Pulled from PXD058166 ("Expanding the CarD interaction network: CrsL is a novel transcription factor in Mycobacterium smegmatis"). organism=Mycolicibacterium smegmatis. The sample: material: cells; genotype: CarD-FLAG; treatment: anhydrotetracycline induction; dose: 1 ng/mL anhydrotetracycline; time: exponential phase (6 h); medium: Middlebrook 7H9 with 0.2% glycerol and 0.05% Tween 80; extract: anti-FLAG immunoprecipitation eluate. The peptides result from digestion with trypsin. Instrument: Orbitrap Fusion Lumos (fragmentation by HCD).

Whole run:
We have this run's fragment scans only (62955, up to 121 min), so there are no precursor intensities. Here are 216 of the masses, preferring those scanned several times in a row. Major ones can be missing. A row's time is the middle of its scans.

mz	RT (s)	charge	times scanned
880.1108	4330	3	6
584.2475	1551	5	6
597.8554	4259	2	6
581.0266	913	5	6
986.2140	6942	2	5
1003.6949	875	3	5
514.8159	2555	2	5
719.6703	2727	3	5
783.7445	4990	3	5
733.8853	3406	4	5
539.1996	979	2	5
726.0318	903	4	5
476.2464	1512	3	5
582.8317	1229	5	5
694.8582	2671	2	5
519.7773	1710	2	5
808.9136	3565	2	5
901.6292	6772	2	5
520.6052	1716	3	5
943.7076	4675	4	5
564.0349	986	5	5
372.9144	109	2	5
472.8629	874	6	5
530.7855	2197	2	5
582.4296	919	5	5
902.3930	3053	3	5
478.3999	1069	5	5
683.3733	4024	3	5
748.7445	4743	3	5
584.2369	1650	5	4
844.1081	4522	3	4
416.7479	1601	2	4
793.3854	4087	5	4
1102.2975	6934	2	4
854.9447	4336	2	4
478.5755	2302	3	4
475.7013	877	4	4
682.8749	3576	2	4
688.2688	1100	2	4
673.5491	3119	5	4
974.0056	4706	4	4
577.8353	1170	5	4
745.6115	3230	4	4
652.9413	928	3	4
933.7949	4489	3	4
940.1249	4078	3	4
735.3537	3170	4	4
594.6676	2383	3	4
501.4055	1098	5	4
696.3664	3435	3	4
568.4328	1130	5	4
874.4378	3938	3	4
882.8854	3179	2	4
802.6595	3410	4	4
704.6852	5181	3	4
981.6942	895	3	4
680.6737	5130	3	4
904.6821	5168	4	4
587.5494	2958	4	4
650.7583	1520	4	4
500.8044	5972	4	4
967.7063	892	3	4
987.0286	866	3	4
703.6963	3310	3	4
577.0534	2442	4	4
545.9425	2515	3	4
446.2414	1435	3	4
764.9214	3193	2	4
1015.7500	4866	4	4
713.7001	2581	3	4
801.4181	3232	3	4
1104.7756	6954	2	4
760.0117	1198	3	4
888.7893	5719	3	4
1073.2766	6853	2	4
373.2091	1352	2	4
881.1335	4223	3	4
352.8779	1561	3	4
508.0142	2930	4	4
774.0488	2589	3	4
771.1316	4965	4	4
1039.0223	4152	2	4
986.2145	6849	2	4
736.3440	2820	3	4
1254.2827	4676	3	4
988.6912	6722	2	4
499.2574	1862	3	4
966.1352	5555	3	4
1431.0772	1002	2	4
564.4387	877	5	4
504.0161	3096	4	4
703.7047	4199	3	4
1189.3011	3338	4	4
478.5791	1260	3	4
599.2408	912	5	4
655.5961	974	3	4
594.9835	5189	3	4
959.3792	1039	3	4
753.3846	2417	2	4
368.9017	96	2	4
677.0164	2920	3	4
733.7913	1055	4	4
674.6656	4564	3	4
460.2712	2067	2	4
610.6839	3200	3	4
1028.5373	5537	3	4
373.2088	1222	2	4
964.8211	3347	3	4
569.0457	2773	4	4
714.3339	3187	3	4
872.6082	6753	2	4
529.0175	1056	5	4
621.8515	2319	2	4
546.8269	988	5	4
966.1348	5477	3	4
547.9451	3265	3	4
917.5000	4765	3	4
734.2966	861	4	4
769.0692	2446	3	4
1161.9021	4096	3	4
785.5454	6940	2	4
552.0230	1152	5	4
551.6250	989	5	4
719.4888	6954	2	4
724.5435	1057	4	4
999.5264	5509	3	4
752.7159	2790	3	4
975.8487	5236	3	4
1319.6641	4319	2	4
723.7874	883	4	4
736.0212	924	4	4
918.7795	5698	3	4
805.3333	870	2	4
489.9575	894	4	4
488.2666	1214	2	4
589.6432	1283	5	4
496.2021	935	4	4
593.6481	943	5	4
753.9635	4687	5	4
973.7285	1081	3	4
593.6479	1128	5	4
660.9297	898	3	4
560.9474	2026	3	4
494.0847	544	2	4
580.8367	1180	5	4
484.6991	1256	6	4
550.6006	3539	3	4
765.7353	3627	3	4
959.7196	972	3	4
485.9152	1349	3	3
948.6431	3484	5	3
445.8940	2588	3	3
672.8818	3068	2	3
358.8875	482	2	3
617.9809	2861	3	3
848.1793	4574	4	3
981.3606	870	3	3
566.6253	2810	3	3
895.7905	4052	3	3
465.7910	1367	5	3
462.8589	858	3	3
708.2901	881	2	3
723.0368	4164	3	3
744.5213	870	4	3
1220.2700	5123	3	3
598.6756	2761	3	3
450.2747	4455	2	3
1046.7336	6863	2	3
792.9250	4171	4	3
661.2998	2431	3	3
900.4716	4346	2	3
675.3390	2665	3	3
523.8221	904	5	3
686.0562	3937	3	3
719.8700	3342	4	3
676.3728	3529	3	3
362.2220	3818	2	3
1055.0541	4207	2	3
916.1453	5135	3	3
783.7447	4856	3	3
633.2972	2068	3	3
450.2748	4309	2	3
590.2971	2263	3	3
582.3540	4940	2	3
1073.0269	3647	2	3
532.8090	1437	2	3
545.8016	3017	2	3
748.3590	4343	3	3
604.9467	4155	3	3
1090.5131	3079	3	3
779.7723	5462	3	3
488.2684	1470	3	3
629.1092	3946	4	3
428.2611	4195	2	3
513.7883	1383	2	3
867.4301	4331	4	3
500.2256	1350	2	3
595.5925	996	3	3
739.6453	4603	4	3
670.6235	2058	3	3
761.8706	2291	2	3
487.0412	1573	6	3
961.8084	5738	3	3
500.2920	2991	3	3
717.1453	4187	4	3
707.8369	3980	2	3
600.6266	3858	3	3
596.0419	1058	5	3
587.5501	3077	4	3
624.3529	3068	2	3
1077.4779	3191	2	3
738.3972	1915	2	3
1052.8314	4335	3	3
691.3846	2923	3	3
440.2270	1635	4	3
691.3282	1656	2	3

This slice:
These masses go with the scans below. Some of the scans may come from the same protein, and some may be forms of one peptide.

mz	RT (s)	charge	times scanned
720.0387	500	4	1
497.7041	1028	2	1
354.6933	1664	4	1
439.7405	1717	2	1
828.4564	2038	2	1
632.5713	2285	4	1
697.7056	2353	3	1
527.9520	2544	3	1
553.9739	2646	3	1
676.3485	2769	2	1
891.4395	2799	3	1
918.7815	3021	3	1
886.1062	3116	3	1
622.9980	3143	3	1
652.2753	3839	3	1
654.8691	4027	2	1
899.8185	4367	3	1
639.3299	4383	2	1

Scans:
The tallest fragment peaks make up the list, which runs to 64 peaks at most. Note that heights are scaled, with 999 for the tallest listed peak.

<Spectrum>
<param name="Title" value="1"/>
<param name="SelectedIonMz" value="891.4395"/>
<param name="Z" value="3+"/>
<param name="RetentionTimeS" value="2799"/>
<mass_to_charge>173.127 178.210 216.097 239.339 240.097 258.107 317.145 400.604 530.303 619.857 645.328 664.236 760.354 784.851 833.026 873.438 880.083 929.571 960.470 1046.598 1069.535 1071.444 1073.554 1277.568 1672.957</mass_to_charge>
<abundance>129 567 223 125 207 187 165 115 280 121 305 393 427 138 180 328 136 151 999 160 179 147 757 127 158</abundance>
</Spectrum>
Best hit: EQYNM[Oxidation]LGGKYQGTILSIDDNLQR, 0.90
Source protein: Desmoglein-1 (DSG1, Q02413, Homo sapiens), a common contaminant
Fragment matches: 240.10 -> b2-H2O+, 258.11 -> b2+, 530.30 -> y4+, 645.33 -> y5+, 664.24 -> b5-H2O+, 760.35 -> y6+, 873.44 -> y7+, 960.47 -> y8+, 1069.54 -> y19++, 1073.55 -> y9+

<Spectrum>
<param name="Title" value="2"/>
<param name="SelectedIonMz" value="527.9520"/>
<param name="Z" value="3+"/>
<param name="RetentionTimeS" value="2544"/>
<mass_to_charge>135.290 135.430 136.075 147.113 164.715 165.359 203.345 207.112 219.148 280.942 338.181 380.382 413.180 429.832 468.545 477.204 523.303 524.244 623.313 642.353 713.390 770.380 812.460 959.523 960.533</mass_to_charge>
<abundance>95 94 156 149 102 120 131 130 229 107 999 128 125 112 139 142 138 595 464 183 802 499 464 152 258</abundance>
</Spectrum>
Best hit: LRGDTVAVFVADYR, 0.90
Source protein: Response regulator receiver modulated FAD-dependent pyridine nucleotide-disulfide oxidoreductase (MSMEI_1480, I7FGH9)
Fragment matches: 136.08 -> Imm-Y, 338.18 -> y2+, 524.24 -> y4+, 623.31 -> y5+, 642.35 -> b6+, 713.39 -> b7+, 770.38 -> y6+, 812.46 -> b8+, 959.52 -> b9+

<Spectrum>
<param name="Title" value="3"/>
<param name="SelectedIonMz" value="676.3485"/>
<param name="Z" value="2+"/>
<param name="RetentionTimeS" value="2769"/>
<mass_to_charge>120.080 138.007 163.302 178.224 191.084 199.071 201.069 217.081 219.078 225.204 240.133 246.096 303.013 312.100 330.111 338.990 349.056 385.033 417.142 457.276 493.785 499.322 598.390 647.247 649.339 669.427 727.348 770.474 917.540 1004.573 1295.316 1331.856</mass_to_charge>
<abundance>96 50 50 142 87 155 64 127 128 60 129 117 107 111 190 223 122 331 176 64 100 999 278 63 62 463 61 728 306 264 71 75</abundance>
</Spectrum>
Best hit: ESMSFTAVPAALK, 0.99
Source protein: Diacylglycerol kinase catalytic region (MSMEI_1879, I7G5B6)
Fragment matches: 120.08 -> Imm-F, 191.08 -> internal-SM-CO, 199.07 -> b2-H2O+, 201.07 -> internal-SM-H2O, 217.08 -> b2+, 219.08 -> internal-SM, 240.13 -> internal-PAA, 330.11 -> b3-H2O+, 417.14 -> b4-H2O+, 493.79 -> y10-H2O++, 499.32 -> y5+, 598.39 -> y6+, 669.43 -> y7+, 770.47 -> y8+, 917.54 -> y9+, 1004.57 -> y10+

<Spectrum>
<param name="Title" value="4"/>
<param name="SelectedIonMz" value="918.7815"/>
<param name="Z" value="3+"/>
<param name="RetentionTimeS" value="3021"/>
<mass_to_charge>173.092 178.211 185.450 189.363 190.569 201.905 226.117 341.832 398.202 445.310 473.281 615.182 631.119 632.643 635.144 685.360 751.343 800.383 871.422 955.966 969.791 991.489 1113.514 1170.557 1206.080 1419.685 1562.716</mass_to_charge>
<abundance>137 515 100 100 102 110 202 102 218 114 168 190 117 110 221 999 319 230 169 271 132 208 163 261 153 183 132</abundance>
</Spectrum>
Best hit: ATATAIDEAGGVAHAYGLDVADPDAVQR, 0.90
Source protein: Short-chain dehydrogenase/reductase SDR (ephD, I7G4S9)
Fragment matches: 173.09 -> b2+, 226.12 -> b3-H2O+, 398.20 -> b5-H2O+, 473.28 -> y4+, 685.36 -> y6+, 800.38 -> y7+, 871.42 -> y8+, 955.97 -> y19++, 991.49 -> y20++, 1113.51 -> y22++

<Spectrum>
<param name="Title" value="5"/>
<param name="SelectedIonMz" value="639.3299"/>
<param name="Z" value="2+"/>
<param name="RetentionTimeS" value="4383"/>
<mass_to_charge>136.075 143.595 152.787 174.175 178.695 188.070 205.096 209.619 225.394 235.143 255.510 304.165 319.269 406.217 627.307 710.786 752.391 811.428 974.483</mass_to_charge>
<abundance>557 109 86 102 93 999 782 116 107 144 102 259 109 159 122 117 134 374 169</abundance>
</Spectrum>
Best hit: QGVGGEVLAYVW, 0.90
Source protein: Small ribosomal subunit protein uS8 (rpsH, A0QSG3)
Fragment matches: 136.08 -> Imm-Y, 205.10 -> y1+, 304.17 -> y2+, 627.31 -> b7+, 811.43 -> b9+, 974.48 -> b10+

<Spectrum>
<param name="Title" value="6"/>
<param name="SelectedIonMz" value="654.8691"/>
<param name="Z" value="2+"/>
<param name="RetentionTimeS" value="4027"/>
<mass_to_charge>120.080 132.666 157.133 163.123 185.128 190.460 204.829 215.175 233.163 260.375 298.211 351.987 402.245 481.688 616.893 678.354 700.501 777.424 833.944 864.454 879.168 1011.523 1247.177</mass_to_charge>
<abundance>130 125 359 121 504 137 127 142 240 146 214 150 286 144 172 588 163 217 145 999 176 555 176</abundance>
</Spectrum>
Best hit: ALLFSVFEGGLR, 0.99
Source protein: Bbc-1 (MSMEI_1315, I7FFZ0)
Fragment matches: 120.08 -> Imm-F, 157.13 -> a2+, 185.13 -> b2+, 298.21 -> b3+, 402.25 -> y4+, 678.35 -> y6+, 777.42 -> y7+, 864.45 -> y8+, 1011.52 -> y9+

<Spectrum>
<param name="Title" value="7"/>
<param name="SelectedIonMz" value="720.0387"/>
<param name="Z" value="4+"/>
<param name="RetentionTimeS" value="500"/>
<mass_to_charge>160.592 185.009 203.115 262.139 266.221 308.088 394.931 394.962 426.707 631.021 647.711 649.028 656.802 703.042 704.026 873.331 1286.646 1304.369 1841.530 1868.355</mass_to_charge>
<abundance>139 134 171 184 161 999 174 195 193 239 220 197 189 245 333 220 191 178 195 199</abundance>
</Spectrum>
Best hit: unknown

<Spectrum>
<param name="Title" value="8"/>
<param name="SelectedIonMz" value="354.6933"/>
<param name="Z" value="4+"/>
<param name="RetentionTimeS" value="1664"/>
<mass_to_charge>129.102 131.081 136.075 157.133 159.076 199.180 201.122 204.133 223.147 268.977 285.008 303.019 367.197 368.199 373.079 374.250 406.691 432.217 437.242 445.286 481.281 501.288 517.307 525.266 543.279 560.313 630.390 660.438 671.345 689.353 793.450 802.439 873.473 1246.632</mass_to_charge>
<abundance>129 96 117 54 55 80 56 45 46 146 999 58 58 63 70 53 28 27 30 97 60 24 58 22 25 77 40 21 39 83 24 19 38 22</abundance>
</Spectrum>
Best hit: DRVATAIGEITGGR, 0.45
Source protein: Anthranilate synthase component I (MSMEG_4524, A0R0V8), if the peptide is right
Fragment matches: 437.24 -> y9++, 525.27 -> b5-H2O+, 543.28 -> b5+, 671.35 -> y7-H2O+, 689.35 -> y7+, 802.44 -> y8+, 873.47 -> y9+

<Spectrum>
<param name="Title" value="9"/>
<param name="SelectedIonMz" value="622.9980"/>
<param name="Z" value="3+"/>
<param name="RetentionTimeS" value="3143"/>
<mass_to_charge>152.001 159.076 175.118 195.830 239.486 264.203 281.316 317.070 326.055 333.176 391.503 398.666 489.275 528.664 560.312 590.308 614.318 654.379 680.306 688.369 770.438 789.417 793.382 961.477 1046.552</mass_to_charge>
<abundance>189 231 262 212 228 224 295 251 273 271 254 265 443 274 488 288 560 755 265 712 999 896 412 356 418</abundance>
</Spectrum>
Best hit: KAFSDMLVSVTGAASGIGR, 0.90
Source protein: Short-chain dehydrogenase/reductase SDR (ephD, I7G4S9)
Fragment matches: 159.08 -> internal-TG, 175.12 -> y1+, 489.28 -> y5+, 560.31 -> y6+, 590.31 -> b11++, 614.32 -> y7-NH3+, 680.31 -> b6+, 688.37 -> y8+, 789.42 -> y9+, 793.38 -> b7+, 961.48 -> b9-H2O+

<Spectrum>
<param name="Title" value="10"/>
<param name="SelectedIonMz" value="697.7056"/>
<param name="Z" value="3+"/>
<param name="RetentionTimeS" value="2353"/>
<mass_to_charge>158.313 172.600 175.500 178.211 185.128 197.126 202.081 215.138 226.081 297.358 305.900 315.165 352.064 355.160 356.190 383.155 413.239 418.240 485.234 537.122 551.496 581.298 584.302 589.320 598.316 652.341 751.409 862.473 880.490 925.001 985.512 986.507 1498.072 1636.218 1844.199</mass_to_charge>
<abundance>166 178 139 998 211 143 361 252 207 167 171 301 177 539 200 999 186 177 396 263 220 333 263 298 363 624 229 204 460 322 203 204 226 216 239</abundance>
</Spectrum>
Best hit: NQALRPVTPEAYVAYGVSR, 0.90
Source protein: Short-chain dehydrogenase/reductase SDR (ephD, I7G4S9)
Fragment matches: 172.60 -> y3-NH3++, 226.08 -> b2-NH3+, 418.24 -> y4+, 581.30 -> y5+, 589.32 -> b11++, 652.34 -> y6+, 751.41 -> y7+, 880.49 -> b8+, 925.00 -> y17++, 985.51 -> y9+

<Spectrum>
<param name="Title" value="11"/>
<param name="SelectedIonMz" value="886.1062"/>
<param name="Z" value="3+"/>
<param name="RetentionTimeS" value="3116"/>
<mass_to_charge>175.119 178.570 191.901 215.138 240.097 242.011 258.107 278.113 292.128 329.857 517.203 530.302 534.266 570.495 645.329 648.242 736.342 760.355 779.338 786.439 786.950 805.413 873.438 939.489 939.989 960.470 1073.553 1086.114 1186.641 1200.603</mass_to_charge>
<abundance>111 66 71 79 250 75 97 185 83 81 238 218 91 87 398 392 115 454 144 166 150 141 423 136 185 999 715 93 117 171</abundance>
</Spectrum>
Against scan 1, this peptide measures about 16.00 Da lighter. Recurring here: that scan's b2+, y4+, y5+, y6+, y7+, y8+ and y9+.
Best hit: EQYNMLGGKYQGTILSIDDNLQR, 0.90
Source protein: Desmoglein-1 (DSG1, Q02413, Homo sapiens), a common contaminant
Fragment matches: 175.12 -> y1+, 215.14 -> internal-TI, 240.10 -> b2-H2O+, 258.11 -> b2+, 278.11 -> internal-YN, 292.13 -> internal-QY, 517.20 -> b4-H2O+, 530.30 -> y4+, 645.33 -> y5+, 648.24 -> b5-H2O+, 760.36 -> y6+, 779.34 -> b6+, 873.44 -> y7+, 939.49 -> y17++, 939.99 -> y17++ M+1, 960.47 -> y8+, 1073.55 -> y9+, 1186.64 -> y10+

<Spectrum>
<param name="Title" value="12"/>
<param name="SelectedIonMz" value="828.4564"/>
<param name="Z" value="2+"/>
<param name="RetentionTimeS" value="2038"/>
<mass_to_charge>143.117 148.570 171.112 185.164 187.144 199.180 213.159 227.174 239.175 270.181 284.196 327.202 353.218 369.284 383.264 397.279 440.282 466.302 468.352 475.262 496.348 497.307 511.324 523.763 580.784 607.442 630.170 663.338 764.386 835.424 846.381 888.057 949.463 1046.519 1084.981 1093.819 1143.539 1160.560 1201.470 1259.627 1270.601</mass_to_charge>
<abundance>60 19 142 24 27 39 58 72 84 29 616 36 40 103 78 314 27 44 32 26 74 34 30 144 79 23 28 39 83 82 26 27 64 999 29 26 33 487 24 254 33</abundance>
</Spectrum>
Best hit: AVLIVNPNATSTTAAGR, 0.99
Source protein: Diacylglycerol kinase catalytic region (MSMEI_1879, I7G5B6)
Fragment matches: 143.12 -> a2+, 171.11 -> b2+, 185.16 -> internal-VL-CO, 199.18 -> internal-LI-CO, 213.16 -> internal-VL, 227.17 -> internal-LI, 284.20 -> b3+, 327.20 -> internal-IVN, 369.28 -> a4+, 397.28 -> b4+, 440.28 -> internal-LIVN, 468.35 -> a5+, 475.26 -> y5+, 496.35 -> b5+, 523.76 -> y11++, 580.78 -> y12++, 663.34 -> y7+, 764.39 -> y8+, 835.42 -> y9+, 949.46 -> y10+, 1046.52 -> y11+, 1143.54 -> y12-NH3+, 1160.56 -> y12+, 1259.63 -> y13+

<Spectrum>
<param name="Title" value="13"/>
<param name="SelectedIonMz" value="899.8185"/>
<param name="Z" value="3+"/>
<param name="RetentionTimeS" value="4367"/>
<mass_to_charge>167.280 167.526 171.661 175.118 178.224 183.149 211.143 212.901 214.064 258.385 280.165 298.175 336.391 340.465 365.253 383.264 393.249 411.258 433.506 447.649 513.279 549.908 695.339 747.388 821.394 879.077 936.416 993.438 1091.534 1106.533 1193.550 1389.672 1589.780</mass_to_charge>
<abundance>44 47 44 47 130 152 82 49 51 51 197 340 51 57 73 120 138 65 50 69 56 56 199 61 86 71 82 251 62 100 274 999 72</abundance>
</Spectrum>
Best hit: none found

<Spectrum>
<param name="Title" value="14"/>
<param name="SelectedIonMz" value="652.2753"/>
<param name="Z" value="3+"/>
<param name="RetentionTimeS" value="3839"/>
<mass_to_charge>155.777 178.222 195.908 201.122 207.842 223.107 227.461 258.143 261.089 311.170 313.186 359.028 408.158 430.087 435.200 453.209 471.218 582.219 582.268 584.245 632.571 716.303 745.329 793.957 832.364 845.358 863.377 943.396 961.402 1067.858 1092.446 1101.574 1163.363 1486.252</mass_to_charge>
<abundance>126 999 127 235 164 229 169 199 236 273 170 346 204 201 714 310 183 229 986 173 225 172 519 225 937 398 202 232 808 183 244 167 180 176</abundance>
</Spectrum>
Best hit: EGGLNMNFMESYFC[Carbamidomethyl]QK, 0.99
Source protein: Desmoglein-1 (DSG1, Q02413, Homo sapiens), a common contaminant
Fragment matches: 258.14 -> y2-NH3+, 261.09 -> internal-ME, 408.16 -> internal-FME, 435.20 -> y3+, 453.21 -> b5-H2O+, 471.22 -> b5+, 582.27 -> y4+, 584.25 -> b6-H2O+, 716.30 -> b7+, 745.33 -> y5+, 832.36 -> y6+, 845.36 -> b8-H2O+, 943.40 -> y7-H2O+, 961.40 -> y7+, 1092.45 -> y8+

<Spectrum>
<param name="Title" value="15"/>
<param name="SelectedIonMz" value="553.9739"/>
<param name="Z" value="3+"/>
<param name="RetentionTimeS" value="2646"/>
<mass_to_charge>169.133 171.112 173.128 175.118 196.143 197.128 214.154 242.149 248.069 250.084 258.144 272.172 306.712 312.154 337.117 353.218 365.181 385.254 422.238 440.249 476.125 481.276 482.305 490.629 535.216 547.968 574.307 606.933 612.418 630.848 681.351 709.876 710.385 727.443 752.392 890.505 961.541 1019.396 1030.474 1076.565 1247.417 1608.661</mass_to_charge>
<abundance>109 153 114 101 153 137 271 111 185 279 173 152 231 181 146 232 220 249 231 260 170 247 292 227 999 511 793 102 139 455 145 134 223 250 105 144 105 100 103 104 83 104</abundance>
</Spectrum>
Best hit: QLSALADAYDVKLPR, 0.99
Source protein: Bbc-1 (MSMEI_1315, I7FFZ0)
Fragment matches: 175.12 -> y1+, 214.15 -> a2+, 242.15 -> b2+, 272.17 -> y2+, 306.71 -> y5++, 312.15 -> b3-NH3+, 385.25 -> y3+, 481.28 -> y8++, 547.97 -> p-H2O+++, 574.31 -> y10++, 612.42 -> y5+, 630.85 -> y11++, 681.35 -> b7-H2O+, 709.88 -> y13++, 727.44 -> y6+, 752.39 -> b8-H2O+, 890.51 -> y7+, 961.54 -> y8+, 1030.47 -> b10-H2O+, 1076.57 -> y9+

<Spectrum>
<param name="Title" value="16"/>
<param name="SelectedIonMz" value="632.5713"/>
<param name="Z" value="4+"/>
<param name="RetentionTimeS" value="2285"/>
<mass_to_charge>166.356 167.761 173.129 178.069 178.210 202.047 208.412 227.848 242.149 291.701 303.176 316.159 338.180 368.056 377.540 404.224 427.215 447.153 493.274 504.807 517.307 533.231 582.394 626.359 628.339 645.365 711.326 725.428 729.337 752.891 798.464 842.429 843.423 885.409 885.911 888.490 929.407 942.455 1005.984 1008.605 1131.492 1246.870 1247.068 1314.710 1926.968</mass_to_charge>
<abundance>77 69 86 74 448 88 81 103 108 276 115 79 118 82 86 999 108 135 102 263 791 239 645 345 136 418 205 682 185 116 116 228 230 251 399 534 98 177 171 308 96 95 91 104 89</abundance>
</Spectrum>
Best hit: unassigned
Some peaks fit a peptide that may have been co-isolated: VRVDGVVYPLTDPPKLK, 3+, precursor 632.70. Ions: 582.39 -> y5+, 626.36 -> b6+, 725.43 -> b7+, 888.49 -> b8+, 1008.61 -> y9+, 1314.71 -> b12+

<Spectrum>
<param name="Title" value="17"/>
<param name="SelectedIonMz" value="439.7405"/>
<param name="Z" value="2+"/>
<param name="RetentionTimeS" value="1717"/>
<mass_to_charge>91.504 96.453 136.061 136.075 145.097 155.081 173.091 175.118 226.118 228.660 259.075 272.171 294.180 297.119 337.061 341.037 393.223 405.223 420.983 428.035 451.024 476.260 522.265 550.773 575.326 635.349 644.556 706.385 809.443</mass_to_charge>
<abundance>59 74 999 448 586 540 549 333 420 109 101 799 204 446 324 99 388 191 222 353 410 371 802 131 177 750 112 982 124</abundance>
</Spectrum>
Best hit: ATALEFAR, 0.99
Source protein: Short-chain dehydrogenase/reductase SDR (ephD, I7G4S9)
Fragment matches: 145.10 -> a2+, 155.08 -> b2-H2O+, 173.09 -> b2+, 175.12 -> y1+, 226.12 -> b3-H2O+, 393.22 -> y3+, 522.27 -> y4+, 635.35 -> y5+, 706.39 -> y6+

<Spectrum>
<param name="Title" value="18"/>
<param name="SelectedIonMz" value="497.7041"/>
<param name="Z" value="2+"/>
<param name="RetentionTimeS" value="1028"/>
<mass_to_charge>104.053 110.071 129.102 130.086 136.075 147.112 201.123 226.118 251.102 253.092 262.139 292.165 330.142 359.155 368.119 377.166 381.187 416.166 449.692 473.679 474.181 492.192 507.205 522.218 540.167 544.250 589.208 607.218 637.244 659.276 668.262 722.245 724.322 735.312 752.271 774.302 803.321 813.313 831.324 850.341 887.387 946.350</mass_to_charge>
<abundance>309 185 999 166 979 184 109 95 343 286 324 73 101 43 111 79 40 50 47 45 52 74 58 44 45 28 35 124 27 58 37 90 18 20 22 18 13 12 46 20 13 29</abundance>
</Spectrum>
Best hit: [Acetyl]-FPTDDDDK, 0.99
Source protein: Trypsin (P00761, Sus scrofa), a common contaminant
Fragment matches: 129.10 -> y1-H2O+, 130.09 -> y1-NH3+, 147.11 -> y1+, 262.14 -> y2+, 359.16 -> y3-H2O+, 377.17 -> y3+, 474.18 -> y4-H2O+, 492.19 -> y4+, 589.21 -> y5-H2O+, 607.22 -> y5+

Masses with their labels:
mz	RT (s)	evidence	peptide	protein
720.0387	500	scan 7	unknown	-
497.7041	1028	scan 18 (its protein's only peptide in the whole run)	[Acetyl]-FPTDDDDK	Trypsin (P00761) of Sus scrofa, a contaminant (rests on one peptide)
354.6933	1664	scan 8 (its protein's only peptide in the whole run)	DRVATAIGEITGGR (only a guess)	Anthranilate synthase component I (A0R0V8), if the peptide is right (rests on one peptide)
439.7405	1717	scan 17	ATALEFAR	ephD
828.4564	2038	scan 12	AVLIVNPNATSTTAAGR	Diacylglycerol kinase catalytic region (I7G5B6)
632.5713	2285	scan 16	unknown	-
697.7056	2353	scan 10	NQALRPVTPEAYVAYGVSR	ephD
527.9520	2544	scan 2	LRGDTVAVFVADYR	Response regulator receiver modulated FAD-dependent pyridine nucleotide-disulfide oxidoreductase (I7FGH9)
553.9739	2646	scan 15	QLSALADAYDVKLPR	Bbc-1 (I7FFZ0)
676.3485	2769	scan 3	ESMSFTAVPAALK	Diacylglycerol kinase catalytic region (I7G5B6)
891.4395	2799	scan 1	EQYNM[Oxidation]LGGKYQGTILSIDDNLQR	DSG1 of Homo sapiens, a contaminant
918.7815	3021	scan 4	ATATAIDEAGGVAHAYGLDVADPDAVQR	ephD
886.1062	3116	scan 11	EQYNMLGGKYQGTILSIDDNLQR	DSG1 of Homo sapiens, a contaminant
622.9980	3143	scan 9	KAFSDMLVSVTGAASGIGR	ephD
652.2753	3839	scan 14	EGGLNMNFMESYFC[Carbamidomethyl]QK	DSG1 of Homo sapiens, a contaminant
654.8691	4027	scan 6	ALLFSVFEGGLR	Bbc-1 (I7FFZ0)
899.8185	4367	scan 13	unknown	-
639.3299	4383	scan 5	QGVGGEVLAYVW	rpsH

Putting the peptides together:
- Scans 1, 11 and 14: 2 peptides of Desmoglein-1 (DSG1, Q02413, Homo sapiens), a common contaminant. These scans cover residues 451-473 and 686-701 of its 1049 residues.
- Scans 3 and 12: 2 peptides of Diacylglycerol kinase catalytic region (MSMEI_1879, I7G5B6). These scans cover residues 3-19 and 299-311 of its 320 residues.
- Scans 4, 9, 10 and 17: 4 peptides of Short-chain dehydrogenase/reductase SDR (ephD, I7G4S9). These scans cover residues 306-332, 349-376 and 545-563 of its 578 residues.
- Scans 6 and 15: 2 peptides of Bbc-1 (MSMEI_1315, I7FFZ0). These scans cover residues 273-284 and 386-400 of its 473 residues.